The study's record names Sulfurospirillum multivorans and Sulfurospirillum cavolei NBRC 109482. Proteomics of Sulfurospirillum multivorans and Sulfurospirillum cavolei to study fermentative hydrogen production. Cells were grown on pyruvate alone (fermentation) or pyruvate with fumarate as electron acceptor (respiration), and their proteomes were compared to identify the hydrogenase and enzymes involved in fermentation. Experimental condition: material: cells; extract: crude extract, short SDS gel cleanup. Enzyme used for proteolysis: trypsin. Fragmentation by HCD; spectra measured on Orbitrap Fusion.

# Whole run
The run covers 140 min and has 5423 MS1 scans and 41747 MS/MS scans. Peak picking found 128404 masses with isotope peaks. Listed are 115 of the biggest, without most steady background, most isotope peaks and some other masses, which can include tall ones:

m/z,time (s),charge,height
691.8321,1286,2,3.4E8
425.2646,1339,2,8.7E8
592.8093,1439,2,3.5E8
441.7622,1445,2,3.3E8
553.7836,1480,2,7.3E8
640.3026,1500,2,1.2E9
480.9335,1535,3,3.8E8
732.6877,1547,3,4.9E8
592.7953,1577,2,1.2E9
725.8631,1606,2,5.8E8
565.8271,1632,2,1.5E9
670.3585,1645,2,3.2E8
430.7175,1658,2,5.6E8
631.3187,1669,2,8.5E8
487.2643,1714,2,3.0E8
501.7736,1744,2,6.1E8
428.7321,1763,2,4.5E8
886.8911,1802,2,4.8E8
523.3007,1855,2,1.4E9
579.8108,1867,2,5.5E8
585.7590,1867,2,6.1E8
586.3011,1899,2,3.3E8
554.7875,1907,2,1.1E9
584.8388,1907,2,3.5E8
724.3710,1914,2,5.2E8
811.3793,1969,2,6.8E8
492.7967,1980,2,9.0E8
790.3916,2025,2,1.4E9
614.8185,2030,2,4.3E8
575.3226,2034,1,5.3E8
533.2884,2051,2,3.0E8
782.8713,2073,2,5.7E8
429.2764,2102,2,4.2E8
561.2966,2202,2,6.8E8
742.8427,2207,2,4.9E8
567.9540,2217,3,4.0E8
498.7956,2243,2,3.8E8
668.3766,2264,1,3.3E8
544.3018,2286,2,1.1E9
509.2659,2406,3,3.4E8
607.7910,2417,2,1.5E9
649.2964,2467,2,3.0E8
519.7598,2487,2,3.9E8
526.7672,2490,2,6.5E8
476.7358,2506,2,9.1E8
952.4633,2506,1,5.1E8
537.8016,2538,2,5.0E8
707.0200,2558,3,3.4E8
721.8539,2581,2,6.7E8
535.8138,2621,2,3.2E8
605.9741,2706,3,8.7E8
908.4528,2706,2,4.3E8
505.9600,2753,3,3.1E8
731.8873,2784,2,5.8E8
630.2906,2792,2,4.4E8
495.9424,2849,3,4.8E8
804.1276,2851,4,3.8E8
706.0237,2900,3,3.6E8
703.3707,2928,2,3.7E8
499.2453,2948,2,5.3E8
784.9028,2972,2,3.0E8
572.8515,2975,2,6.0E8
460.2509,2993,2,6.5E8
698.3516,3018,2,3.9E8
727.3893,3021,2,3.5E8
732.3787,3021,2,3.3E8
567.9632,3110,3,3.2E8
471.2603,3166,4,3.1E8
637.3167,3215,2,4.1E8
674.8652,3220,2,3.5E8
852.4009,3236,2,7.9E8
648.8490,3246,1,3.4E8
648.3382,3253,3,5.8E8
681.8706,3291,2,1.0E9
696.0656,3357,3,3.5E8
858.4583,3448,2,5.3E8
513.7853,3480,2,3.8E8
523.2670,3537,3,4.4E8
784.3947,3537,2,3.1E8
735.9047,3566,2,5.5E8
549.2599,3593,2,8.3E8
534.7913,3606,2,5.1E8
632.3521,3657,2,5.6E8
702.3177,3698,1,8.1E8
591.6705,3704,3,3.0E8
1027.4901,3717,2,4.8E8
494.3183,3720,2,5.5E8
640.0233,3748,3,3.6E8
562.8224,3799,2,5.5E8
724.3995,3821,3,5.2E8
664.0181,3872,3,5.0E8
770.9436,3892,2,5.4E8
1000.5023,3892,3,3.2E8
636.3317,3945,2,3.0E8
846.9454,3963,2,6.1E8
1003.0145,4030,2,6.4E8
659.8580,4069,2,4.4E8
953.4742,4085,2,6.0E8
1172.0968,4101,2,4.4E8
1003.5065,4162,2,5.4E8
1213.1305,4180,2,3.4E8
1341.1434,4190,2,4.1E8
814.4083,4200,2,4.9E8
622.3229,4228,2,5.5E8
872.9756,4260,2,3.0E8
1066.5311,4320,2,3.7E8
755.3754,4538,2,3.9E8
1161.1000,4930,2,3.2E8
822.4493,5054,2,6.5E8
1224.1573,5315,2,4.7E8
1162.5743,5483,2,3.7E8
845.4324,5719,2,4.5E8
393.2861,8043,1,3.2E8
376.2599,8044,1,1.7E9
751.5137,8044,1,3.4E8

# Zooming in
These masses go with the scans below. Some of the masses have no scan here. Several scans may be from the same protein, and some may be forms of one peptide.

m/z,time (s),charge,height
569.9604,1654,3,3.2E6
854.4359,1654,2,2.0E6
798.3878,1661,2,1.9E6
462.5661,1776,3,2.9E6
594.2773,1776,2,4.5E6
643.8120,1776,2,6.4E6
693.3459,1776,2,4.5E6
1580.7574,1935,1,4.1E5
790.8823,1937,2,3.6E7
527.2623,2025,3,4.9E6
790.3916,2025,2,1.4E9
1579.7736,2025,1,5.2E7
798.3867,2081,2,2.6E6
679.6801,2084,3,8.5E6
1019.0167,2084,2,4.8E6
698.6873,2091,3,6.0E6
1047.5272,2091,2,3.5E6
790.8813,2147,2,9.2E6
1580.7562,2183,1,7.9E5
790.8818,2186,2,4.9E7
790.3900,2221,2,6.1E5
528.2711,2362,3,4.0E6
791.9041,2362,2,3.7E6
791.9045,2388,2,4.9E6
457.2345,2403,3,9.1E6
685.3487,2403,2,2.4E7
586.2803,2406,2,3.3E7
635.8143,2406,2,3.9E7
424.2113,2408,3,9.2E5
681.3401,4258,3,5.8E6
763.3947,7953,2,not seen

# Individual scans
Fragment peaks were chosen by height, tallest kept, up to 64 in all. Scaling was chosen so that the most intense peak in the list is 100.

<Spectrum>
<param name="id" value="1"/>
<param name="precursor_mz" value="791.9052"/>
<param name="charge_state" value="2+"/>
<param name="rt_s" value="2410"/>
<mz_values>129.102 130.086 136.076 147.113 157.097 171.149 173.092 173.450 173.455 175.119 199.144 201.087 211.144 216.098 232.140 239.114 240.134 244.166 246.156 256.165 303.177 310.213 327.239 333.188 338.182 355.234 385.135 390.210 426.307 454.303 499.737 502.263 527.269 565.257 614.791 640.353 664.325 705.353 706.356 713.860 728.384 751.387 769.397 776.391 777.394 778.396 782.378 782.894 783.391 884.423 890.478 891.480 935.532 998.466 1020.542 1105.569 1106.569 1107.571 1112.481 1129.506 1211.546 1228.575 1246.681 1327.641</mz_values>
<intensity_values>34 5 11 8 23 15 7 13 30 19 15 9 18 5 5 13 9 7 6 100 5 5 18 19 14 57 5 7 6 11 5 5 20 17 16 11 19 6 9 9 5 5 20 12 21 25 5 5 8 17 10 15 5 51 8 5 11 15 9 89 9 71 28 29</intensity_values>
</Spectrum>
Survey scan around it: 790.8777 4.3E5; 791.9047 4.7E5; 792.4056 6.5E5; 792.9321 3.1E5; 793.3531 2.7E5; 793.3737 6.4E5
Annotation: 175.119 = y1; 246.156 = y2; 333.188 = y3; 527.269 = y4; 640.353 = y5; 769.397 = y6; 884.423 = y7; 998.466 = y8; 499.737 = y8++; 1129.506 = y9; 565.257 = y9++; 1228.575 = y10; 614.791 = y10++; 1327.641 = y11; 664.325 = y11++; 713.860 = y12++; 157.097 = b2; 256.165 = b3; 355.234 = b4; 454.303 = b5; 751.387 = y6-H2O; 1112.481 = y9-NH3; 1211.546 = y10-NH3; 705.353 = y12-NH3++; 129.102 = a2; 327.239 = a4; 426.307 = a5; 782.894 = precursor-H2O++; 783.391 = precursor-NH3++; 171.149 = internal-VV-CO; 199.144 = internal-VV
Leading candidate: GVVVVMNDEIH[Carbamidomethyl]SAR (confidence 70%); something unlisted (confidence 30%)

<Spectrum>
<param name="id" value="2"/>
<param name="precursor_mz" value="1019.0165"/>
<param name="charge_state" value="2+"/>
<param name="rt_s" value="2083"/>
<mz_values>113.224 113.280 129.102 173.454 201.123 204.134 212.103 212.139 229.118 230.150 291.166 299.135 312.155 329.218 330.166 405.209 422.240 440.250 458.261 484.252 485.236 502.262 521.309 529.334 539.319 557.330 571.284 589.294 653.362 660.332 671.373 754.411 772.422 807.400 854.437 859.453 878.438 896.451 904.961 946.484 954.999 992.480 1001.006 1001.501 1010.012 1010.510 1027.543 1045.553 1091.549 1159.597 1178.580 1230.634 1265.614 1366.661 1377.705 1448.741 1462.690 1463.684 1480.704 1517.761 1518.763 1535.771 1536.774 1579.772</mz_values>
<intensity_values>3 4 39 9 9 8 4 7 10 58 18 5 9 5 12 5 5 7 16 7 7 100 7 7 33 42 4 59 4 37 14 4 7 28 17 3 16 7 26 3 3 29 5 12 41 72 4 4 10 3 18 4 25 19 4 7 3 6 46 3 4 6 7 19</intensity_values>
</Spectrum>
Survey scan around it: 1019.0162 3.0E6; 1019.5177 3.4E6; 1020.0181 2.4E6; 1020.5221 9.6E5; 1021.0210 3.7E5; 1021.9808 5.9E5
Annotation: 204.134 = y2; 291.166 = y3; 405.209 = y4; 502.262 = y5; 589.294 = y6; 660.332 = y7; 807.400 = y8; 878.438 = y9; 992.480 = y10; 1091.549 = y11; 1178.580 = y12; 1265.614 = y13; 1366.661 = y14; 1480.704 = y15; 1579.772 = y16; 854.437 = y17++; 904.961 = y18++; 229.118 = b2; 330.166 = b3; 458.261 = b4; 557.330 = b5; 671.373 = b6; 772.422 = b7; 859.453 = b8; 946.484 = b9; 1045.553 = b10; 1159.597 = b11; 1230.634 = b12; 1377.705 = b13; 1448.741 = b14; 1535.771 = b15; 129.102 = y1-H2O; 484.252 = y5-H2O; 485.236 = y5-NH3; 571.284 = y6-H2O; 1462.690 = y15-H2O; 1463.684 = y15-NH3; 896.451 = y18-NH3++; 312.155 = b3-H2O; 440.250 = b4-H2O; 539.319 = b5-H2O; 653.362 = b6-H2O; 754.411 = b7-H2O; 1027.543 = b10-H2O; 1517.761 = b15-H2O; 201.123 = a2; 529.334 = a5; 1010.012 = precursor-H2O++; 1010.510 = precursor-NH3++; 212.103 = internal-PN; 212.139 = internal-TK-H2O; 230.150 = internal-TK; 299.135 = internal-SPN; 329.218 = internal-VTK; 1518.763 = b15-H2O isotope; 1536.774 = b15 isotope
Leading candidate: EVTKVNTSSVNAFASPNSGK (confidence 99%)

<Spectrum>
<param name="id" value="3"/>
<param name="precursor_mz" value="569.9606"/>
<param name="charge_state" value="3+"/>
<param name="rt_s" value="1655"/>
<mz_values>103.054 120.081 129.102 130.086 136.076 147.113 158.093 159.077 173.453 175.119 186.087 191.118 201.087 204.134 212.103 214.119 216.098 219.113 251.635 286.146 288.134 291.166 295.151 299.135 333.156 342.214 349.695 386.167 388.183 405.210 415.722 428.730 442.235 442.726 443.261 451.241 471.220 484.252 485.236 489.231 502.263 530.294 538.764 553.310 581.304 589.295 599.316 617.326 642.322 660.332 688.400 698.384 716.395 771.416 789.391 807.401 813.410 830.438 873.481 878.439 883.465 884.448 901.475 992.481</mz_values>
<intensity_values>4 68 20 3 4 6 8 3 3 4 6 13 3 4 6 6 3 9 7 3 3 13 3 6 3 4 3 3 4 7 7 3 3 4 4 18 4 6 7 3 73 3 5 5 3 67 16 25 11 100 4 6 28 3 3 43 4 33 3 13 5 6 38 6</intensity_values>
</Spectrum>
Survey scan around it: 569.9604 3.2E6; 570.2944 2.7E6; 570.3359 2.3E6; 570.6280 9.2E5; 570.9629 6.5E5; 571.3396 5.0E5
Relative to scan 2, the neutral mass is about 329.16 Da lighter. Recurring here: that scan's y3, y4, y5, y6, y7, y8, y9 and y10. Shifted by that mass: scan 2's b6 to 342.214 (b3 here), b7 to 443.261 (b4 here), b8 to 530.294 (b5 here), b9 to 617.326 (b6 here), b10 to 716.395 (b7 here).
Annotation: 147.113 = y1; 204.134 = y2; 291.166 = y3; 405.210 = y4; 502.263 = y5; 251.635 = y5++; 589.295 = y6; 295.151 = y6++; 660.332 = y7; 807.401 = y8; 878.439 = y9; 992.481 = y10; 342.214 = b3; 443.261 = b4; 530.294 = b5; 617.326 = b6; 716.395 = b7; 830.438 = b8; 415.722 = b8++; 901.475 = b9; 451.241 = b9++; 129.102 = y1-H2O; 130.086 = y1-NH3; 388.183 = y4-NH3; 484.252 = y5-H2O; 485.236 = y5-NH3; 286.146 = y6-H2O++; 642.322 = y7-H2O; 789.391 = y8-H2O; 599.316 = b6-H2O; 698.384 = b7-H2O; 349.695 = b7-H2O++; 813.410 = b8-NH3; 883.465 = b9-H2O; 884.448 = b9-NH3; 442.235 = b9-H2O++; 442.726 = b9-NH3++; 688.400 = a7; 873.481 = a9; 158.093 = internal-NA-CO; 159.077 = internal-AS; 186.087 = internal-NA; 191.118 = internal-AF-CO; 212.103 = internal-PN; 214.119 = internal-VN; 216.098 = internal-NT; 219.113 = internal-AF; 299.135 = internal-SPN; 333.156 = internal-NAF; 386.167 = internal-SPNS; 120.081 = F immonium
Leading candidate: KVNTSSVNAFASPNSGK (confidence 99%)

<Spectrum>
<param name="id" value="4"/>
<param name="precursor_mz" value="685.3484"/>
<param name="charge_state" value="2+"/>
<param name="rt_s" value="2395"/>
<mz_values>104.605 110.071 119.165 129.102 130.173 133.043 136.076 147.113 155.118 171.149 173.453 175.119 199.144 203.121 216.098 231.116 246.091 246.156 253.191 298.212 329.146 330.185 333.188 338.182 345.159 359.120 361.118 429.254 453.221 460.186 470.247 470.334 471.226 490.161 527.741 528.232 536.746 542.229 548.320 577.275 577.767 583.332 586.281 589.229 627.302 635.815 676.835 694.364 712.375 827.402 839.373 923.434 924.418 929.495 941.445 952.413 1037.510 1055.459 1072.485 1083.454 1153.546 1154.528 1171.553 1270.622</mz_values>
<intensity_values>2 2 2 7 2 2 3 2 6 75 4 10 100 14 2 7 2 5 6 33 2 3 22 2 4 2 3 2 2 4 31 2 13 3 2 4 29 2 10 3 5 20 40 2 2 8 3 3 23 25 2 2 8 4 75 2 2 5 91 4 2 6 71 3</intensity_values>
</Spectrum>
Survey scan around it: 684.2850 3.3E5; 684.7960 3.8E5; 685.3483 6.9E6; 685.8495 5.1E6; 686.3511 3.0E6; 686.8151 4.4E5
Annotation: 175.119 = y1; 246.156 = y2; 333.188 = y3; 470.247 = y4; 583.332 = y5; 712.375 = y6; 827.402 = y7; 941.445 = y8; 471.226 = y8++; 1072.485 = y9; 536.746 = y9++; 1171.553 = y10; 586.281 = y10++; 1270.622 = y11; 635.815 = y11++; 199.144 = b2; 298.212 = b3; 429.254 = b4; 1037.510 = b9; 453.221 = y4-NH3; 694.364 = y6-H2O; 923.434 = y8-H2O; 924.418 = y8-NH3; 1055.459 = y9-NH3; 527.741 = y9-H2O++; 528.232 = y9-NH3++; 1153.546 = y10-H2O; 1154.528 = y10-NH3; 577.275 = y10-H2O++; 577.767 = y10-NH3++; 627.302 = y11-NH3++; 171.149 = a2; 676.835 = precursor-NH3++; 203.121 = internal-VM-CO; 231.116 = internal-VM; 246.091 = internal-MN; 330.185 = internal-VVM; 338.182 = internal-IHS; 345.159 = internal-VMN; 359.120 = internal-NDE; 361.118 = internal-MND; 460.186 = internal-VMND; 490.161 = internal-MNDE; 110.071 = H immonium
Leading candidate: VVVMNDEIHSAR (confidence 99%)

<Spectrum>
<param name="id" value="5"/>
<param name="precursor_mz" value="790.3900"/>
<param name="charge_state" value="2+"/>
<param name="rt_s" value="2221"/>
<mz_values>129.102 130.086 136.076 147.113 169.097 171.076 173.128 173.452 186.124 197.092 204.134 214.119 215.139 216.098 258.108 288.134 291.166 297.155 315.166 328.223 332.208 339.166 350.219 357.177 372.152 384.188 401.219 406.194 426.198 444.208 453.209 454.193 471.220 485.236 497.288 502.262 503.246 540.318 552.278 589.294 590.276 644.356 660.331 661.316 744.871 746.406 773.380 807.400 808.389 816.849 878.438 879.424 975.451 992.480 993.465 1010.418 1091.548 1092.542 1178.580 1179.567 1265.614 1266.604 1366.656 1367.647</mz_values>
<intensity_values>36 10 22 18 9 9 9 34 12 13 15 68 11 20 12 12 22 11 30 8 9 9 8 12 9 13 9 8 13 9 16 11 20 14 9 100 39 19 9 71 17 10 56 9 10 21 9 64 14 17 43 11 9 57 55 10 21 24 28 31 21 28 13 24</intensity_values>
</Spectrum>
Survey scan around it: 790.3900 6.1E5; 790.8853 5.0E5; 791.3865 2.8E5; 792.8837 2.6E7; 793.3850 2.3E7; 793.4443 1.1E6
Compared with scan 3, the neutral mass is about 128.09 Da lighter. Shared peaks include scan 3's y2, y3, y5, y6, y7, y8, y9 and y10. Moved by the same mass: that scan's b3 to 214.119 (b2 here), b4 to 315.166 (b3 here), b9 to 773.380 (b8 here).
Annotation: 147.113 = y1; 204.134 = y2; 291.166 = y3; 502.262 = y5; 589.294 = y6; 660.331 = y7; 807.400 = y8; 878.438 = y9; 992.480 = y10; 1091.548 = y11; 1178.580 = y12; 1265.614 = y13; 1366.656 = y14; 214.119 = b2; 315.166 = b3; 773.380 = b8; 129.102 = y1-H2O; 130.086 = y1-NH3; 485.236 = y5-NH3; 975.451 = y10-NH3; 197.092 = b2-NH3; 297.155 = b3-H2O; 384.188 = b4-H2O; 471.220 = b5-H2O; 186.124 = a2; 216.098 = internal-NT; 1092.542 = y11 isotope
Leading candidate: VNTSSVNAFASPNSGK (confidence 99%)

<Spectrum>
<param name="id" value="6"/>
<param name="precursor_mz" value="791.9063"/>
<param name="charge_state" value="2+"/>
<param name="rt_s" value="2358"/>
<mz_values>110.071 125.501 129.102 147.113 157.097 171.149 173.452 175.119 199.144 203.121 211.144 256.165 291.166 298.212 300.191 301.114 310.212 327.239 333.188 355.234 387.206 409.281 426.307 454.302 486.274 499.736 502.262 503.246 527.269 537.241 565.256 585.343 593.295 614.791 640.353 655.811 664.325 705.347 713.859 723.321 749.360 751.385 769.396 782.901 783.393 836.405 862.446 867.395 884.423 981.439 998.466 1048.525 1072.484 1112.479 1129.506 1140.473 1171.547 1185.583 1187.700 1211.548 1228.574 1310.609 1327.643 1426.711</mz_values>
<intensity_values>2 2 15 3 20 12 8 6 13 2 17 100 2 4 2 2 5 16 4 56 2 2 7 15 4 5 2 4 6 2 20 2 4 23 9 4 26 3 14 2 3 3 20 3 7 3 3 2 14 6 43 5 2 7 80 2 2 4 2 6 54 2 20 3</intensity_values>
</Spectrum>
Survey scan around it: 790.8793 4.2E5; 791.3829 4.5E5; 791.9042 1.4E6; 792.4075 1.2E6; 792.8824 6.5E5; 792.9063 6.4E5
Annotation: 175.119 = y1; 333.188 = y3; 527.269 = y4; 640.353 = y5; 769.396 = y6; 884.423 = y7; 998.466 = y8; 499.736 = y8++; 1129.506 = y9; 565.256 = y9++; 1228.574 = y10; 614.791 = y10++; 1327.643 = y11; 664.325 = y11++; 1426.711 = y12; 713.859 = y12++; 157.097 = b2; 256.165 = b3; 355.234 = b4; 454.302 = b5; 585.343 = b6; 751.385 = y6-H2O; 867.395 = y7-NH3; 981.439 = y8-NH3; 1112.479 = y9-NH3; 1211.548 = y10-NH3; 1310.609 = y11-NH3; 655.811 = y11-NH3++; 705.347 = y12-NH3++; 129.102 = a2; 327.239 = a4; 426.307 = a5; 782.901 = precursor-H2O++; 783.393 = precursor-NH3++; 171.149 = internal-VV-CO; 199.144 = internal-VV; 298.212 = internal-VVV; 110.071 = H immonium
Leading candidate: GVVVVMNDEIH[Carbamidomethyl]SAR (confidence 90%)

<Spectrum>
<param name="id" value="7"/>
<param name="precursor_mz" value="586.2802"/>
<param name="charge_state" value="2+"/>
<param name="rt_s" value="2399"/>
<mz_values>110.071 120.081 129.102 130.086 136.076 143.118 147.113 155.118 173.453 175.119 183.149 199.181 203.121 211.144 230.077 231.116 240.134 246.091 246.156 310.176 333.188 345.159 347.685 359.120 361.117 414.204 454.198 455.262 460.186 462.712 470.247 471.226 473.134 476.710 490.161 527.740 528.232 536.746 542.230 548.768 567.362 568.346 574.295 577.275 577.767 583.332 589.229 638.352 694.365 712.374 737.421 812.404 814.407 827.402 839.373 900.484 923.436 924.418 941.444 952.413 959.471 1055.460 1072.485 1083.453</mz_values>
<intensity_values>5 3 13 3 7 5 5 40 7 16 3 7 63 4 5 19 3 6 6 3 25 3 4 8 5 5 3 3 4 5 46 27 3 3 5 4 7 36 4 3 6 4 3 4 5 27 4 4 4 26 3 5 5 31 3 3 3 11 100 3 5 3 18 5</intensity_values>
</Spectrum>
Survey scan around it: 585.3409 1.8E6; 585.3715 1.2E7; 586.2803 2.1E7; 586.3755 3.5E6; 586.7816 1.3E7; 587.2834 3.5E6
Compared with scan 4, the neutral mass is about 198.14 Da lighter. The peaks in common include scan 4's y4, y5, y6, y7, y8, y8++, y9 and y9++. Shifted by that mass: scan 4's b4 to 231.116 (b2 here), b9 to 839.373 (b7 here).
Annotation: 175.119 = y1; 246.156 = y2; 333.188 = y3; 470.247 = y4; 583.332 = y5; 712.374 = y6; 827.402 = y7; 414.204 = y7++; 941.444 = y8; 471.226 = y8++; 1072.485 = y9; 536.746 = y9++; 231.116 = b2; 345.159 = b3; 460.186 = b4; 589.229 = b5; 839.373 = b7; 694.365 = y6-H2O; 347.685 = y6-H2O++; 923.436 = y8-H2O; 924.418 = y8-NH3; 462.712 = y8-NH3++; 1055.460 = y9-NH3; 527.740 = y9-H2O++; 528.232 = y9-NH3++; 203.121 = a2; 577.275 = precursor-H2O++; 577.767 = precursor-NH3++; 230.077 = internal-ND; 246.091 = internal-MN; 359.120 = internal-NDE; 361.117 = internal-MND; 490.161 = internal-MNDE; 110.071 = H immonium
Leading candidate: VMNDEIHSAR (confidence 99%)

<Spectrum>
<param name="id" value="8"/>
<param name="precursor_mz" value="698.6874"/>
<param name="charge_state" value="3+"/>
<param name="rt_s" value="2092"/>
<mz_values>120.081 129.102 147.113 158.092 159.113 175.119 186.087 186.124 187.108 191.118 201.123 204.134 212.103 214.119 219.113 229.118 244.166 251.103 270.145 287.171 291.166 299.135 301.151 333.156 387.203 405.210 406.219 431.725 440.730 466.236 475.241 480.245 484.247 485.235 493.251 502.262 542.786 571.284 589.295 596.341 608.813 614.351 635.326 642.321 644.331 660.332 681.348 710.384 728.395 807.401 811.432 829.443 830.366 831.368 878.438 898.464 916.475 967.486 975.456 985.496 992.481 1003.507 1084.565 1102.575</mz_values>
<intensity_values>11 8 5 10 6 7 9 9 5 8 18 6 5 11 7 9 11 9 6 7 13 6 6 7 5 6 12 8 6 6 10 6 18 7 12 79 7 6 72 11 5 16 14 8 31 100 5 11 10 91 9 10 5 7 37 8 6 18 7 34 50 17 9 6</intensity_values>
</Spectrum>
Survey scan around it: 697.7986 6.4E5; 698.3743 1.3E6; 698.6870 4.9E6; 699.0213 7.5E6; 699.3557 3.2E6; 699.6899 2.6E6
Against scan 2, this peptide measures about 57.02 Da heavier. Shared peaks include scan 2's y3, y4, y5, y6, y7, y8, y9 and y10. Moved by the same mass: that scan's b5 to 614.351, b6 to 728.395, b7 to 829.443, b8 to 916.475, b9 to 1003.507.
Annotation: 147.113 = y1; 204.134 = y2; 291.166 = y3; 405.210 = y4; 502.262 = y5; 589.295 = y6; 660.332 = y7; 807.401 = y8; 878.438 = y9; 992.481 = y10; 229.118 = b2; 614.351 = b5; 728.395 = b6; 829.443 = b7; 916.475 = b8; 1003.507 = b9; 1102.575 = b10; 608.813 = b11++; 644.331 = b12++; 129.102 = y1-H2O; 186.124 = y2-H2O; 187.108 = y2-NH3; 387.203 = y4-H2O; 484.247 = y5-H2O; 485.235 = y5-NH3; 571.284 = y6-H2O; 642.321 = y7-H2O; 975.456 = y10-NH3; 596.341 = b5-H2O; 710.384 = b6-H2O; 811.432 = b7-H2O; 406.219 = b7-H2O++; 898.464 = b8-H2O; 985.496 = b9-H2O; 493.251 = b9-H2O++; 1084.565 = b10-H2O; 542.786 = b10-H2O++; 635.326 = b12-H2O++; 201.123 = a2; 158.092 = internal-NA-CO; 186.087 = internal-NA; 191.118 = internal-AF-CO; 212.103 = internal-PN; 214.119 = internal-VN; 219.113 = internal-AF; 287.171 = internal-TK[Carbamidomethyl]; 299.135 = internal-SPN; 301.151 = internal-SVN; 333.156 = internal-NAF; 120.081 = F immonium
Leading candidate: EVTK[Carbamidomethyl]VNTSSVNAFASPNSGK (confidence 70%); something unlisted (confidence 30%)

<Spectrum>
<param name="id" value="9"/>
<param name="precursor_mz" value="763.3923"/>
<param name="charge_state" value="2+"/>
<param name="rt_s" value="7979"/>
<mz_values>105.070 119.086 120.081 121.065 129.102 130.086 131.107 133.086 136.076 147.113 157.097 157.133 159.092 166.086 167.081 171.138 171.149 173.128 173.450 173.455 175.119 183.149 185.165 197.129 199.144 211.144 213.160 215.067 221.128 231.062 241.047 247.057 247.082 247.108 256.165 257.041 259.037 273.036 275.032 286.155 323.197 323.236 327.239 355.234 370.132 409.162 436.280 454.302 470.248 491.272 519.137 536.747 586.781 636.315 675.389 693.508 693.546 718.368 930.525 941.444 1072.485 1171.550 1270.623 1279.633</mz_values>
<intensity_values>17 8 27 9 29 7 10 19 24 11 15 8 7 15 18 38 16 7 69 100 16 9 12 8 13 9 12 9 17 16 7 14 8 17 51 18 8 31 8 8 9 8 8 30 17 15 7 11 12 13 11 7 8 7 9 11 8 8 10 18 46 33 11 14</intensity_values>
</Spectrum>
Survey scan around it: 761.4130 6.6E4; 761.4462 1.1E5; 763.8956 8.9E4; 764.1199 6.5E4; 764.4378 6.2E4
Against scan 6, the neutral mass is about 57.03 Da lighter. The peaks in common include scan 6's b2, b3, b4, b5 and y1. Shifted by that mass, divided by the ion's charge: scan 6's y4 to 470.248, y8 to 941.444, y9 to 1072.485, y9++ to 536.747, y10 to 1171.550.
Annotation: 175.119 = y1; 470.248 = y4; 941.444 = y8; 1072.485 = y9; 536.747 = y9++; 1171.550 = y10; 1270.623 = y11; 157.097 = b2; 256.165 = b3; 355.234 = b4; 454.302 = b5; 129.102 = a2; 327.239 = a4
Leading candidate: GVVVVMNDEIHSAR (confidence 99%)

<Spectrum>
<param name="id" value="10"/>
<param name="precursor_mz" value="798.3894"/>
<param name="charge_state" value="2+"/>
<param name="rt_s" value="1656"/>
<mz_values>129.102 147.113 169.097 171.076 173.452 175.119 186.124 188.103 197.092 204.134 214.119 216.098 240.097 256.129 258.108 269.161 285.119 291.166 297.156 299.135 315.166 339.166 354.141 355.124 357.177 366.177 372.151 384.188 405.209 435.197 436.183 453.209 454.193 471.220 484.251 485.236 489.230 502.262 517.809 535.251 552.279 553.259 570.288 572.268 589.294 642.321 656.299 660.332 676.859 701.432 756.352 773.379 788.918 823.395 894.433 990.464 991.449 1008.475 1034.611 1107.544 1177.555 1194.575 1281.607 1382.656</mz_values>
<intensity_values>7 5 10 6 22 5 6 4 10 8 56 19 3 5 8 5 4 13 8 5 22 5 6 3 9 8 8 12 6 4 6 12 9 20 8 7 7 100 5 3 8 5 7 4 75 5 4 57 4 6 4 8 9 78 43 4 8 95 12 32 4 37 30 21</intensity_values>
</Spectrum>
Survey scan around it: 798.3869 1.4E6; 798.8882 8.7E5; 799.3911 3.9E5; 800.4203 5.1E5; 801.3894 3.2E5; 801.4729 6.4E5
Annotation: no assignments
Leading candidate: unidentified

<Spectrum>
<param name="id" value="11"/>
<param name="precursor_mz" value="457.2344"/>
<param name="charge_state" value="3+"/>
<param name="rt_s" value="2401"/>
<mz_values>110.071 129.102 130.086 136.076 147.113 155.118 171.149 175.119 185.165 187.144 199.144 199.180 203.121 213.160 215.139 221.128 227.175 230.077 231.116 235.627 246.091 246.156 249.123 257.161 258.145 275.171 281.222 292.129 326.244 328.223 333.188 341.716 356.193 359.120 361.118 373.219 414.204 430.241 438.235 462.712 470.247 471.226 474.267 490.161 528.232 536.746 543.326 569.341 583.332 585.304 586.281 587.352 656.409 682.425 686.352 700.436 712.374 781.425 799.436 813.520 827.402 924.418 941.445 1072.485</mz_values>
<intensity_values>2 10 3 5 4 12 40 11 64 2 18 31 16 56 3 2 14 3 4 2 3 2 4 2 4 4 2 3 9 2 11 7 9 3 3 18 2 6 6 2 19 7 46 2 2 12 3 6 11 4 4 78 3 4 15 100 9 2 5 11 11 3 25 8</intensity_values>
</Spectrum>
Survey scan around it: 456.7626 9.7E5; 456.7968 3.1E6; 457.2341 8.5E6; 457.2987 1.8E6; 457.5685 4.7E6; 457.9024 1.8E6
The same neutral mass as scan 4, at another charge and at about the same time. The peaks in common include that scan's y5, y6, y7, y8, y8++, y9, y9++ and y10++.
Annotation: 175.119 = y1; 246.156 = y2; 333.188 = y3; 470.247 = y4; 235.627 = y4++; 583.332 = y5; 712.374 = y6; 827.402 = y7; 414.204 = y7++; 941.445 = y8; 471.226 = y8++; 1072.485 = y9; 536.746 = y9++; 586.281 = y10++; 199.144 = b2; 924.418 = y8-NH3; 462.712 = y8-NH3++; 528.232 = y9-NH3++; 171.149 = a2; 359.120 = internal-NDE; 361.118 = internal-MND; 490.161 = internal-MNDE; 110.071 = H immonium
Leading candidate: VVVMNDEIHSAR (confidence 99%)

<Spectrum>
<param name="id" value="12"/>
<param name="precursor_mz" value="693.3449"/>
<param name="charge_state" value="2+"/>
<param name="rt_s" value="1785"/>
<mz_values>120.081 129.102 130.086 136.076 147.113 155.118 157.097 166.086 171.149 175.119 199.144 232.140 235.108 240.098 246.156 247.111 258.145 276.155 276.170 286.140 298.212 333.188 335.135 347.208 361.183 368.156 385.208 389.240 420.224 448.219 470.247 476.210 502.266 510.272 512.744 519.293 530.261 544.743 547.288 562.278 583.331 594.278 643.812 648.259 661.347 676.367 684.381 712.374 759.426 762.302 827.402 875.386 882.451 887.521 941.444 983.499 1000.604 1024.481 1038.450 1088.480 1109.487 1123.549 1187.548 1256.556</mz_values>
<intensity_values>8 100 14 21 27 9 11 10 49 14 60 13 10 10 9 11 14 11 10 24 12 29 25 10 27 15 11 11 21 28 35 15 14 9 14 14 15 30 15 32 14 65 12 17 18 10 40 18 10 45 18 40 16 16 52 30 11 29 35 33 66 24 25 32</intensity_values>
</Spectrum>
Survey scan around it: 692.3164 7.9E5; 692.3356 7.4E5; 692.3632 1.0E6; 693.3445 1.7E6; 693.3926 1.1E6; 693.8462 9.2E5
Relative to scan 4, the neutral mass is about 15.99 Da heavier. Recurring here: that scan's y1, y2, y3, y4, y5, y6, y7 and y8. Moved by the same mass, divided by the ion's charge: that scan's y9 to 1088.480, y9++ to 544.743, y10 to 1187.548, y10++ to 594.278, y11++ to 643.812.
Annotation: 175.119 = y1; 246.156 = y2; 333.188 = y3; 470.247 = y4; 583.331 = y5; 712.374 = y6; 827.402 = y7; 941.444 = y8; 1088.480 = y9; 544.743 = y9++; 1187.548 = y10; 594.278 = y10++; 643.812 = y11++; 199.144 = b2; 298.212 = b3; 1024.481 = y9-CH4SO; 512.744 = y9-CH4SO++; 1123.549 = y10-CH4SO; 562.278 = y10-CH4SO++; 171.149 = a2; 661.347 = precursor-CH4SO++
Leading candidate: VVVM[Oxidation]NDEIHSAR (confidence 99%)

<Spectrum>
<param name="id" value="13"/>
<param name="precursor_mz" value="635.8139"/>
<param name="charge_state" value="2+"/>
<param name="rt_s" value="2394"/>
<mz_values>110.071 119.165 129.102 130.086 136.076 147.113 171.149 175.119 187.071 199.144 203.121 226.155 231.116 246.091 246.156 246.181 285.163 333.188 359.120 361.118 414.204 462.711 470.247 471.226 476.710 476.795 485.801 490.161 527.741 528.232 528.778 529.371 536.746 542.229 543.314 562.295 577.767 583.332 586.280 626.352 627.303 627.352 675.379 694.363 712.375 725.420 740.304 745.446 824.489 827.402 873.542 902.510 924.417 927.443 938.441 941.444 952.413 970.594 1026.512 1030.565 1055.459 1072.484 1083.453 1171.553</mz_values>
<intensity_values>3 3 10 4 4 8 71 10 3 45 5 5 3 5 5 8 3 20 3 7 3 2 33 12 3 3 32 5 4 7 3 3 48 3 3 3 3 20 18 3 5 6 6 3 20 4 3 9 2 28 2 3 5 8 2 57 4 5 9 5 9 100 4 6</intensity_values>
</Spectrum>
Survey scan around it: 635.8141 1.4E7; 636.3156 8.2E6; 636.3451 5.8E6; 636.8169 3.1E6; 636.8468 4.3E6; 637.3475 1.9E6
Relative to scan 7, the neutral mass is about 99.07 Da heavier. The two peak together, so the shorter may have broken off the longer in the ion source. Shared peaks include scan 7's y5, y6, y7, y7++, y8, y8++, y9 and y9++. Moved by the same mass: scan 7's b7 to 938.441 (b8 here).
Annotation: 175.119 = y1; 246.156 = y2; 333.188 = y3; 470.247 = y4; 583.332 = y5; 712.375 = y6; 827.402 = y7; 414.204 = y7++; 941.444 = y8; 471.226 = y8++; 1072.484 = y9; 536.746 = y9++; 1171.553 = y10; 586.280 = y10++; 199.144 = b2; 938.441 = b8; 694.363 = y6-H2O; 924.417 = y8-NH3; 462.711 = y8-NH3++; 1055.459 = y9-NH3; 527.741 = y9-H2O++; 528.232 = y9-NH3++; 577.767 = y10-NH3++; 542.229 = b5-NH3; 171.149 = a2; 627.303 = precursor-NH3++; 203.121 = internal-VM-CO; 231.116 = internal-VM; 246.091 = internal-MN; 359.120 = internal-NDE; 361.118 = internal-MND; 490.161 = internal-MNDE; 110.071 = H immonium
Leading candidate: VVMNDEIHSAR (confidence 99%)

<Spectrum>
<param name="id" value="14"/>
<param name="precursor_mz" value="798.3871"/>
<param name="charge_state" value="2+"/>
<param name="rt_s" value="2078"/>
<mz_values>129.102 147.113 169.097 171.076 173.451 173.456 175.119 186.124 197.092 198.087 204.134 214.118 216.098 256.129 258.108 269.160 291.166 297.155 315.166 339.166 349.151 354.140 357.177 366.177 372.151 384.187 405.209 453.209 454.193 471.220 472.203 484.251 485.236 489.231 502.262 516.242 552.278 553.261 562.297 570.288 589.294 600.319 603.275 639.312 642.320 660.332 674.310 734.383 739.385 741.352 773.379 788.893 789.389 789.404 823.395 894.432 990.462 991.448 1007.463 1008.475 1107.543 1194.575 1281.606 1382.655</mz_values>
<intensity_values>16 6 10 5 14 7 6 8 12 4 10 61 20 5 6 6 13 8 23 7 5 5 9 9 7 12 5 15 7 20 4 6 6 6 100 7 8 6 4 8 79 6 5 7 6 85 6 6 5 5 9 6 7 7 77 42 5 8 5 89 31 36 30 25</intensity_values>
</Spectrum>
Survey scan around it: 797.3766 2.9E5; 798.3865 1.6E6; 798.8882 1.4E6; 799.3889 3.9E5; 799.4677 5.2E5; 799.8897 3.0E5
Annotation: no assignments
Leading candidate: not identified

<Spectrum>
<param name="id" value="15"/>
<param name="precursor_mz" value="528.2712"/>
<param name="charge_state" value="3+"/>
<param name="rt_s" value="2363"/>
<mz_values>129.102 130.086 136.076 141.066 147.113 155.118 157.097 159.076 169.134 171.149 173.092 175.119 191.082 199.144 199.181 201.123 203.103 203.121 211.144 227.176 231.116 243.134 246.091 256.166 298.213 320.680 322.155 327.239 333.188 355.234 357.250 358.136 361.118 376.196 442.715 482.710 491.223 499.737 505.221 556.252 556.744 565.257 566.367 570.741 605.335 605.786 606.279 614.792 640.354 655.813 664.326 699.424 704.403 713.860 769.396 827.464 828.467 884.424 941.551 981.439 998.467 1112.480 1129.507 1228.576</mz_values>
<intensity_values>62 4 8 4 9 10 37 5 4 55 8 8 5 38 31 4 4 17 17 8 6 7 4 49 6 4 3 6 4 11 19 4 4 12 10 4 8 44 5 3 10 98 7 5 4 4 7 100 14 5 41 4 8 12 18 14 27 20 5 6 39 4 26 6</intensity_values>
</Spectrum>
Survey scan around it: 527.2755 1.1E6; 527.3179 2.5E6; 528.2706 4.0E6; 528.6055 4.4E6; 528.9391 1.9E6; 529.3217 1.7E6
The same neutral mass as scan 6, at another charge and at about the same time. Recurring here: that scan's y8, y8++, y9, y9++, y10, y10++, y11++ and y12++.
Annotation: 175.119 = y1; 333.188 = y3; 640.354 = y5; 320.680 = y5++; 769.396 = y6; 884.424 = y7; 442.715 = y7++; 998.467 = y8; 499.737 = y8++; 1129.507 = y9; 565.257 = y9++; 1228.576 = y10; 614.792 = y10++; 664.326 = y11++; 713.860 = y12++; 157.097 = b2; 256.166 = b3; 355.234 = b4; 376.196 = y6-H2O++; 981.439 = y8-NH3; 491.223 = y8-NH3++; 1112.480 = y9-NH3; 556.252 = y9-H2O++; 556.744 = y9-NH3++; 605.786 = y10-H2O++; 606.279 = y10-NH3++; 655.813 = y11-NH3++; 129.102 = a2; 327.239 = a4; 141.066 = internal-SA-H2O; 159.076 = internal-SA; 171.149 = internal-VV-CO; 199.144 = internal-VV; 203.121 = internal-VM-CO; 231.116 = internal-VM; 243.134 = internal-EI; 246.091 = internal-MN; 298.213 = internal-VVV; 361.118 = internal-MND
Leading candidate: GVVVVMNDEIH[Carbamidomethyl]SAR (confidence 75%); something unlisted (confidence 25%)

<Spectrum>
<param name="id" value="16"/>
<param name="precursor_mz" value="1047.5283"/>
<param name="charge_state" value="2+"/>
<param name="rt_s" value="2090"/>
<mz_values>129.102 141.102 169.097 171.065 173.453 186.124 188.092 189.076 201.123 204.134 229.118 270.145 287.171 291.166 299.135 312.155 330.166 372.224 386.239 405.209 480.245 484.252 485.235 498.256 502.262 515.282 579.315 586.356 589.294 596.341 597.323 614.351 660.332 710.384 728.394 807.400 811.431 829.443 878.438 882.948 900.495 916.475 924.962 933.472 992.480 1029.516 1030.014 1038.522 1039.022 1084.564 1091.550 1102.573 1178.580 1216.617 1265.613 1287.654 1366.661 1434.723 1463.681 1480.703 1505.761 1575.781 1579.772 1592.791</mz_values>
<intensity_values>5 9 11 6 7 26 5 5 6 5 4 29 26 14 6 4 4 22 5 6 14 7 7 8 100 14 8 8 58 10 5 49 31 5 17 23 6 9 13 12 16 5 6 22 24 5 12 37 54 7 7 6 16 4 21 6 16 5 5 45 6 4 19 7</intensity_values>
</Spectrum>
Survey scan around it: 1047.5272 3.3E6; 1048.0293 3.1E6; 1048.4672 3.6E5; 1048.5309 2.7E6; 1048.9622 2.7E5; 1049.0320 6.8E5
Relative to scan 2, the neutral mass is about 57.02 Da heavier. Recurring here: that scan's y9, y10, y11, y12, y13, y14, y15 and y16. Shifted by that mass: that scan's b4 to 515.282, b5 to 614.351, b6 to 728.394, b7 to 829.443, b8 to 916.475.
Annotation: 204.134 = y2; 291.166 = y3; 405.209 = y4; 502.262 = y5; 589.294 = y6; 660.332 = y7; 807.400 = y8; 878.438 = y9; 992.480 = y10; 1091.550 = y11; 1178.580 = y12; 1265.613 = y13; 1366.661 = y14; 1480.703 = y15; 1579.772 = y16; 882.948 = y17++; 933.472 = y18++; 229.118 = b2; 330.166 = b3; 515.282 = b4; 614.351 = b5; 728.394 = b6; 829.443 = b7; 916.475 = b8; 1102.573 = b10; 1216.617 = b11; 1287.654 = b12; 1434.723 = b13; 1505.761 = b14; 1592.791 = b15; 129.102 = y1-H2O; 186.124 = y2-H2O; 484.252 = y5-H2O; 485.235 = y5-NH3; 1463.681 = y15-NH3; 924.962 = y18-NH3++; 312.155 = b3-H2O; 498.256 = b4-NH3; 596.341 = b5-H2O; 597.323 = b5-NH3; 710.384 = b6-H2O; 811.431 = b7-H2O; 1084.564 = b10-H2O; 201.123 = a2; 586.356 = a5; 1038.522 = precursor-H2O++; 1039.022 = precursor-NH3++; 287.171 = internal-TK[Carbamidomethyl]; 299.135 = internal-SPN; 386.239 = internal-VTK[Carbamidomethyl]
Leading candidate: EVTK[Carbamidomethyl]VNTSSVNAFASPNSGK (confidence 90%)

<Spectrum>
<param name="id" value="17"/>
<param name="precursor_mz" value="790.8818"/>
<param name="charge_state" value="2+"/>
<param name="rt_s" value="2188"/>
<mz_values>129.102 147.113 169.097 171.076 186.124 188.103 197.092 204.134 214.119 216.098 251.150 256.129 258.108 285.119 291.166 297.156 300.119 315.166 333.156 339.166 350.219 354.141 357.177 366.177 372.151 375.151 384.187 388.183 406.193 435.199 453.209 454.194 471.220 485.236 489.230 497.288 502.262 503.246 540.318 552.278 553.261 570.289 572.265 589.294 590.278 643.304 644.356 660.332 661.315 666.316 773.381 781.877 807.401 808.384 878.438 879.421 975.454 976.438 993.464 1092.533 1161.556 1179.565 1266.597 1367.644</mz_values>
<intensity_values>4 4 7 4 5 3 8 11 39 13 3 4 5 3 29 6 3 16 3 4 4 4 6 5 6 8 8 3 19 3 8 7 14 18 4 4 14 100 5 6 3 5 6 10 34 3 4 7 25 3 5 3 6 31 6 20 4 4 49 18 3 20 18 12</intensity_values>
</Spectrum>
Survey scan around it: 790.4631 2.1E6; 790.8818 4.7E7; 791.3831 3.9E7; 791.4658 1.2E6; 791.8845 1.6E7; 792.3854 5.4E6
Compared with scan 5, this peptide measures about 0.98 Da heavier. Recurring here: scan 5's b2, b3, b8, y1, y2 and y3. Moved by the same mass: that scan's y5 to 503.246, y6 to 590.278, y7 to 661.315, y8 to 808.384, y9 to 879.421.
Annotation: 147.113 = y1; 204.134 = y2; 291.166 = y3; 406.193 = y4; 503.246 = y5; 590.278 = y6; 661.315 = y7; 808.384 = y8; 879.421 = y9; 993.464 = y10; 1092.533 = y11; 1179.565 = y12; 1266.597 = y13; 1367.644 = y14; 214.119 = b2; 315.166 = b3; 489.230 = b5; 773.381 = b8; 129.102 = y1-H2O; 388.183 = y4-H2O; 485.236 = y5-H2O; 572.265 = y6-H2O; 643.304 = y7-H2O; 975.454 = y10-H2O; 976.438 = y10-NH3; 1161.556 = y12-H2O; 197.092 = b2-NH3; 297.156 = b3-H2O; 384.187 = b4-H2O; 471.220 = b5-H2O; 570.289 = b6-H2O; 186.124 = a2; 781.877 = precursor-H2O++; 188.103 = internal-NT-CO; 216.098 = internal-NT; 256.129 = internal-ASP; 300.119 = internal-SPN[Deamidated]; 333.156 = internal-NAF
Leading candidate: VNTSSVNAFASPN[Deamidated]SGK (confidence 98%)

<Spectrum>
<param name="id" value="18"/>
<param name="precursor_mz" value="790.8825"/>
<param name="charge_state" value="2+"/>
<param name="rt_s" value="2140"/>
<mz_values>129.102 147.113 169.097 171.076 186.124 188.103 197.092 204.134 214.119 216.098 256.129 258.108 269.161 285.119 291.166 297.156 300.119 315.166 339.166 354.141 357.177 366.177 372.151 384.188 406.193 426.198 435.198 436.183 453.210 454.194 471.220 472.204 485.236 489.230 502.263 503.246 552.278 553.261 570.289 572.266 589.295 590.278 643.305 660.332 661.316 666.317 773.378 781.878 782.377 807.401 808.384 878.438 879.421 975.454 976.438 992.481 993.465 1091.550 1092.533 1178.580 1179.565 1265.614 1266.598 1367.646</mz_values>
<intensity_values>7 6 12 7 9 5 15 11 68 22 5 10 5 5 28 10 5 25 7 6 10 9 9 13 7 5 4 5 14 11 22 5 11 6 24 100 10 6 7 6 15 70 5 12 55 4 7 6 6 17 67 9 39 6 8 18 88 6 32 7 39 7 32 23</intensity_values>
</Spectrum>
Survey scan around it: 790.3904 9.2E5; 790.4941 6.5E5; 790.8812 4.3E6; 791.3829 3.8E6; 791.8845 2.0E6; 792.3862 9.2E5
Same precursor as scan 17. Shared peaks include that scan's y7, y8, y9, y10, y11, y12, y13 and y14.
Annotation: 147.113 = y1; 204.134 = y2; 291.166 = y3; 406.193 = y4; 503.246 = y5; 590.278 = y6; 661.316 = y7; 808.384 = y8; 879.421 = y9; 993.465 = y10; 1092.533 = y11; 1179.565 = y12; 1266.598 = y13; 1367.646 = y14; 214.119 = b2; 315.166 = b3; 489.230 = b5; 773.378 = b8; 129.102 = y1-H2O; 485.236 = y5-H2O; 572.266 = y6-H2O; 643.305 = y7-H2O; 975.454 = y10-H2O; 976.438 = y10-NH3; 197.092 = b2-NH3; 297.156 = b3-H2O; 384.188 = b4-H2O; 471.220 = b5-H2O; 472.204 = b5-NH3; 570.289 = b6-H2O; 186.124 = a2; 781.878 = precursor-H2O++; 188.103 = internal-NT-CO; 216.098 = internal-NT; 256.129 = internal-ASP; 300.119 = internal-SPN[Deamidated]; 782.377 = precursor-H2O++ isotope
Leading candidate: VNTSSVNAFASPN[Deamidated]SGK (confidence 99%)

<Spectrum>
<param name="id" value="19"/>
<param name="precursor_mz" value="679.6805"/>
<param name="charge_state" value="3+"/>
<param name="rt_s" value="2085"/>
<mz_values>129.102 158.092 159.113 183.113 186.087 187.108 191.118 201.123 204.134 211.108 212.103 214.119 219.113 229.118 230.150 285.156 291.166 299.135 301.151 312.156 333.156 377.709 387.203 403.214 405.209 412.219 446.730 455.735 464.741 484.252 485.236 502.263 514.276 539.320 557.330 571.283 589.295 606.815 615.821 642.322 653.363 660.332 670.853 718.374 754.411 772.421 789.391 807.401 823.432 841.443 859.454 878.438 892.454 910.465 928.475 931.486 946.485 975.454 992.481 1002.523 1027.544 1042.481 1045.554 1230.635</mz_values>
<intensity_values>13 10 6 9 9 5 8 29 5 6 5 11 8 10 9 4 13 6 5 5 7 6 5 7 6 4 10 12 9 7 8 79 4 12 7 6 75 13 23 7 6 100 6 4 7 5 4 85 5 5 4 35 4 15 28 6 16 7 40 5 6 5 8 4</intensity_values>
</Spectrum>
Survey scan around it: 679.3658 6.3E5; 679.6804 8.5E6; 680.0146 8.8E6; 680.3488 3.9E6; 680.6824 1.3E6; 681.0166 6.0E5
Same neutral mass as scan 2, in a different charge state and at about the same time. The peaks in common include scan 2's y3, y4, y5, y6, y7, y8, y9 and y10.
Annotation: 204.134 = y2; 291.166 = y3; 405.209 = y4; 502.263 = y5; 589.295 = y6; 660.332 = y7; 807.401 = y8; 878.438 = y9; 992.481 = y10; 229.118 = b2; 557.330 = b5; 772.421 = b7; 859.454 = b8; 946.485 = b9; 1045.554 = b10; 1230.635 = b12; 615.821 = b12++; 129.102 = y1-H2O; 187.108 = y2-NH3; 387.203 = y4-H2O; 484.252 = y5-H2O; 485.236 = y5-NH3; 571.283 = y6-H2O; 642.322 = y7-H2O; 789.391 = y8-H2O; 975.454 = y10-NH3; 211.108 = b2-H2O; 312.156 = b3-H2O; 539.320 = b5-H2O; 653.363 = b6-H2O; 754.411 = b7-H2O; 377.709 = b7-H2O++; 841.443 = b8-H2O; 928.475 = b9-H2O; 464.741 = b9-H2O++; 1027.544 = b10-H2O; 514.276 = b10-H2O++; 606.815 = b12-H2O++; 201.123 = a2; 158.092 = internal-NA-CO; 186.087 = internal-NA; 191.118 = internal-AF-CO; 212.103 = internal-PN; 214.119 = internal-VN; 219.113 = internal-AF; 230.150 = internal-TK; 285.156 = internal-VNA; 299.135 = internal-SPN; 301.151 = internal-SVN; 333.156 = internal-NAF
Leading candidate: EVTKVNTSSVNAFASPNSGK (confidence 99%)

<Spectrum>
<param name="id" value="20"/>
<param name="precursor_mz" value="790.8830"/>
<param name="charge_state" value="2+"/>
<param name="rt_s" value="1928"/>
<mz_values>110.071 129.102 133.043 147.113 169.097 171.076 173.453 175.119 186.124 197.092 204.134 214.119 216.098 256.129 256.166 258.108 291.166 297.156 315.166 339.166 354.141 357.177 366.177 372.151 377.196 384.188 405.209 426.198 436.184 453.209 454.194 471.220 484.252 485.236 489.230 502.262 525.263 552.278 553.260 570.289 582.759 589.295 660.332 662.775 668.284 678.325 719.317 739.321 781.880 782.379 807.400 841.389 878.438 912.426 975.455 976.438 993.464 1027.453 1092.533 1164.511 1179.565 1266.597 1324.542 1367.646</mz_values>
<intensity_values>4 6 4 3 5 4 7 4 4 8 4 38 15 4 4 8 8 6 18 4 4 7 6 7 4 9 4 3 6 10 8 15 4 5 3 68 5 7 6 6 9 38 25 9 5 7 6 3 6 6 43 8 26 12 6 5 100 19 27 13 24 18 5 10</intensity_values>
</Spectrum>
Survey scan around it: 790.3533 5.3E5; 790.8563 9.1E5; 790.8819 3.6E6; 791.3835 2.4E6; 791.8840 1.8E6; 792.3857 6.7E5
Same precursor as scan 18, but 4 min earlier. A modification may sit on another residue here, which would move the fragments between the two sites. Shared peaks include scan 18's y1, y2, y3, y10, y11, y12, y13 and y14.
Annotation: 147.113 = y1; 204.134 = y2; 291.166 = y3; 405.209 = y4; 502.262 = y5; 589.295 = y6; 660.332 = y7; 807.400 = y8; 878.438 = y9; 993.464 = y10; 1092.533 = y11; 1179.565 = y12; 1266.597 = y13; 1367.646 = y14; 214.119 = b2; 315.166 = b3; 489.230 = b5; 129.102 = y1-H2O; 484.252 = y5-H2O; 485.236 = y5-NH3; 976.438 = y10-NH3; 197.092 = b2-NH3; 297.156 = b3-H2O; 384.188 = b4-H2O; 471.220 = b5-H2O; 570.289 = b6-H2O; 186.124 = a2; 781.880 = precursor-H2O++; 216.098 = internal-NT; 256.129 = internal-ASP; 782.379 = precursor-H2O++ isotope
Leading candidate: VNTSSVN[Deamidated]AFASPNSGK (confidence 99%)

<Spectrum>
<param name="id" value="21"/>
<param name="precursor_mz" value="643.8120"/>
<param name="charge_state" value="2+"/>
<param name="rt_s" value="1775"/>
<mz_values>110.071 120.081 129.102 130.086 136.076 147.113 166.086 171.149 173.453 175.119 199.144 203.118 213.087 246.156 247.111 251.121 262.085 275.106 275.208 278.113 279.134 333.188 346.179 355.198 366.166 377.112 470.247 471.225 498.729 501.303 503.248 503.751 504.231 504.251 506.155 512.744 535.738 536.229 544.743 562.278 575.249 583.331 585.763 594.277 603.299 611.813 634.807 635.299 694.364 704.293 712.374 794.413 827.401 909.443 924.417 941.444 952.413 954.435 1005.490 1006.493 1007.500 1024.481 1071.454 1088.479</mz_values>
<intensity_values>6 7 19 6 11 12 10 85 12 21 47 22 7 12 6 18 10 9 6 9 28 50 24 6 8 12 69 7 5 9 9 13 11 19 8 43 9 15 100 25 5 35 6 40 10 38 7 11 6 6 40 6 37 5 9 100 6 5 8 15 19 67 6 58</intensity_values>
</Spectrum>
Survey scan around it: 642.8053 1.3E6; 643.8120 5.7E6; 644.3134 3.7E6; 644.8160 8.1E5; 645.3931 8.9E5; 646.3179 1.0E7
Compared with scan 13, this peptide measures about 16.00 Da heavier. The peaks in common include that scan's y2, y3, y4, y5, y6, y7, y8 and y8++. Moved by the same mass, divided by the ion's charge: scan 13's b8 to 954.435, y9 to 1088.479, y9++ to 544.743, y10++ to 594.277.
Annotation: 175.119 = y1; 246.156 = y2; 333.188 = y3; 470.247 = y4; 583.331 = y5; 712.374 = y6; 827.401 = y7; 941.444 = y8; 471.225 = y8++; 1088.479 = y9; 544.743 = y9++; 594.277 = y10++; 199.144 = b2; 346.179 = b3; 575.249 = b5; 704.293 = b6; 954.435 = b8; 694.364 = y6-H2O; 924.417 = y8-NH3; 1024.481 = y9-CH4SO; 1071.454 = y9-NH3; 512.744 = y9-CH4SO++; 535.738 = y9-H2O++; 536.229 = y9-NH3++; 562.278 = y10-CH4SO++; 585.763 = y10-NH3++; 171.149 = a2; 611.813 = precursor-CH4SO++; 634.807 = precursor-H2O++; 635.299 = precursor-NH3++; 247.111 = internal-VM[Oxidation]; 262.085 = internal-M[Oxidation]N; 377.112 = internal-M[Oxidation]ND; 506.155 = internal-M[Oxidation]NDE; 110.071 = H immonium
Leading candidate: VVM[Oxidation]NDEIHSAR (confidence 99%)

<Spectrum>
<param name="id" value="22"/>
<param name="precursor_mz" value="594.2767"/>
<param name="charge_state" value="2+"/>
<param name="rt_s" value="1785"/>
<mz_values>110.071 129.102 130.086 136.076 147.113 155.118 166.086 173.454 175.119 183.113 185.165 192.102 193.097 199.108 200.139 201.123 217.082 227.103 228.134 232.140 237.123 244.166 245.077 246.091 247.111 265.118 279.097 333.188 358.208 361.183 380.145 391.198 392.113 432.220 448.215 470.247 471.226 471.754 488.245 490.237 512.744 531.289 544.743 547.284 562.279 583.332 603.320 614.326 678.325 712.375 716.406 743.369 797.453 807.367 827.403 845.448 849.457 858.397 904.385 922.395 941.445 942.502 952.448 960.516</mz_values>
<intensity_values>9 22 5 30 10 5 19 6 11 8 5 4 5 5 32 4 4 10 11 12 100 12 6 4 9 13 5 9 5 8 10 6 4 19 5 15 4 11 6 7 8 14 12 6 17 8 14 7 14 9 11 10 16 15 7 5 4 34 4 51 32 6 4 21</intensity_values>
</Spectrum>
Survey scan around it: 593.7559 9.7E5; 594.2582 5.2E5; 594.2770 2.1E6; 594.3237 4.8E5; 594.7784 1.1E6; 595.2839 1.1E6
Against scan 7, the neutral mass is about 15.99 Da heavier. Shared peaks include that scan's y1, y3, y4, y5, y6, y7, y8 and y8++. Moved by the same mass, divided by the ion's charge: scan 7's b2 to 247.111, y9++ to 544.743.
Annotation: 175.119 = y1; 333.188 = y3; 470.247 = y4; 583.332 = y5; 712.375 = y6; 827.403 = y7; 941.445 = y8; 471.226 = y8++; 544.743 = y9++; 247.111 = b2; 512.744 = y9-CH4SO++; 183.113 = b2-CH4SO; 562.279 = precursor-CH4SO++; 110.071 = H immonium
Leading candidate: VM[Oxidation]NDEIHSAR (confidence 99%)

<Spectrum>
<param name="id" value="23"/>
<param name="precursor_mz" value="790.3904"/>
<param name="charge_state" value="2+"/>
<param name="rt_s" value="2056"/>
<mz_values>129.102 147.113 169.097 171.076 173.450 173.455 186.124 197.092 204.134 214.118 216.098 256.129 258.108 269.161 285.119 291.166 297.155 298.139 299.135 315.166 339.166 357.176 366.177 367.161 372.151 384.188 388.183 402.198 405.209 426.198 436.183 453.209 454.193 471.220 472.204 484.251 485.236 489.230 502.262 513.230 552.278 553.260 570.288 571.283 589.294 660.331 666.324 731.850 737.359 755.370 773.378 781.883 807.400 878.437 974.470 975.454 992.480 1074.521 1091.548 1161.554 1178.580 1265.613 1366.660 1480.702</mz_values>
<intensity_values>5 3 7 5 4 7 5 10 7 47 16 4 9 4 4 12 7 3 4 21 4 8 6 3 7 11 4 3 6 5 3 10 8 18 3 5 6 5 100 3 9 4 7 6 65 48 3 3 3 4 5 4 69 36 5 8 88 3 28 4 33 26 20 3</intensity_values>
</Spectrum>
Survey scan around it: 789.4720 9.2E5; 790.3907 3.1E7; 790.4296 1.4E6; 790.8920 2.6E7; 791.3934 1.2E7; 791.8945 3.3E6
Same precursor as scan 5, but 3 min earlier. The peaks in common include scan 5's y7, y8, y9, y10, y11, y12, y13 and y14.
Annotation: 147.113 = y1; 204.134 = y2; 291.166 = y3; 405.209 = y4; 502.262 = y5; 589.294 = y6; 660.331 = y7; 807.400 = y8; 878.437 = y9; 992.480 = y10; 1091.548 = y11; 1178.580 = y12; 1265.613 = y13; 1366.660 = y14; 1480.702 = y15; 214.118 = b2; 315.166 = b3; 402.198 = b4; 489.230 = b5; 773.378 = b8; 129.102 = y1-H2O; 388.183 = y4-NH3; 484.251 = y5-H2O; 485.236 = y5-NH3; 975.454 = y10-NH3; 1074.521 = y11-NH3; 1161.554 = y12-NH3; 731.850 = y15-H2O++; 197.092 = b2-NH3; 297.155 = b3-H2O; 298.139 = b3-NH3; 384.188 = b4-H2O; 471.220 = b5-H2O; 472.204 = b5-NH3; 570.288 = b6-H2O; 755.370 = b8-H2O; 186.124 = a2; 781.883 = precursor-NH3++; 216.098 = internal-NT; 256.129 = internal-ASP; 299.135 = internal-SPN
Leading candidate: VNTSSVNAFASPNSGK (confidence 99%)

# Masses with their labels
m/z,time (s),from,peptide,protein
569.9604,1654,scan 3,KVNTSSVNAFASPNSGK,ansA
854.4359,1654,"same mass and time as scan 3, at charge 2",KVNTSSVNAFASPNSGK,ansA
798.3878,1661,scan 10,not assigned,-
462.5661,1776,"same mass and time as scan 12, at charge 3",VVVM[Oxidation]NDEIHSAR,ansA
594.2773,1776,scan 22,VM[Oxidation]NDEIHSAR,ansA
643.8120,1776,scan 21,VVM[Oxidation]NDEIHSAR,ansA
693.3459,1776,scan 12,VVVM[Oxidation]NDEIHSAR,ansA
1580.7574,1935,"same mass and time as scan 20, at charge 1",VNTSSVN[Deamidated]AFASPNSGK,ansA
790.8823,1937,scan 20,VNTSSVN[Deamidated]AFASPNSGK,ansA
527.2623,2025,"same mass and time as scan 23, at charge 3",VNTSSVNAFASPNSGK,ansA
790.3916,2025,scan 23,VNTSSVNAFASPNSGK,ansA
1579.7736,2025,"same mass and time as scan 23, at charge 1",VNTSSVNAFASPNSGK,ansA
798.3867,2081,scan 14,not assigned,-
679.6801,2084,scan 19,EVTKVNTSSVNAFASPNSGK,ansA
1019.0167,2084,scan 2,EVTKVNTSSVNAFASPNSGK,ansA
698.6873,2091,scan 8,EVTK[Carbamidomethyl]VNTSSVNAFASPNSGK (uncertain),"ansA, if the peptide is right"
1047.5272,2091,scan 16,EVTK[Carbamidomethyl]VNTSSVNAFASPNSGK,ansA
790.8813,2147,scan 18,VNTSSVNAFASPN[Deamidated]SGK,ansA
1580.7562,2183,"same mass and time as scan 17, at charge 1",VNTSSVNAFASPN[Deamidated]SGK,ansA
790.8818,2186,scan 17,VNTSSVNAFASPN[Deamidated]SGK,ansA
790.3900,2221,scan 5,VNTSSVNAFASPNSGK,ansA
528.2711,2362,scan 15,GVVVVMNDEIH[Carbamidomethyl]SAR (uncertain),"ansA, if the peptide is right"
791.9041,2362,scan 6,GVVVVMNDEIH[Carbamidomethyl]SAR,ansA
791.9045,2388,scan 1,GVVVVMNDEIH[Carbamidomethyl]SAR (uncertain),"ansA, if the peptide is right"
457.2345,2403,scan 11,VVVMNDEIHSAR,ansA
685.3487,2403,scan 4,VVVMNDEIHSAR,ansA
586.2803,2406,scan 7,VMNDEIHSAR,ansA
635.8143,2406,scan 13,VVMNDEIHSAR,ansA
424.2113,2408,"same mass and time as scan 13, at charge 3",VVMNDEIHSAR,ansA
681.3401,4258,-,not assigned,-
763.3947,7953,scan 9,GVVVVMNDEIHSAR,ansA

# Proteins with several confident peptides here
- Scans 2, 3, 4, 5, 6, 7, 9, 11, 12, 13, 16, 17, 18, 19, 20, 21, 22 and 23: 7 peptides of L-asparagine amidohydrolase (ansA, A0AA86AQI4). These scans cover residues 167-200 of its 348 residues. Scans 1, 8 and 15 may belong here too.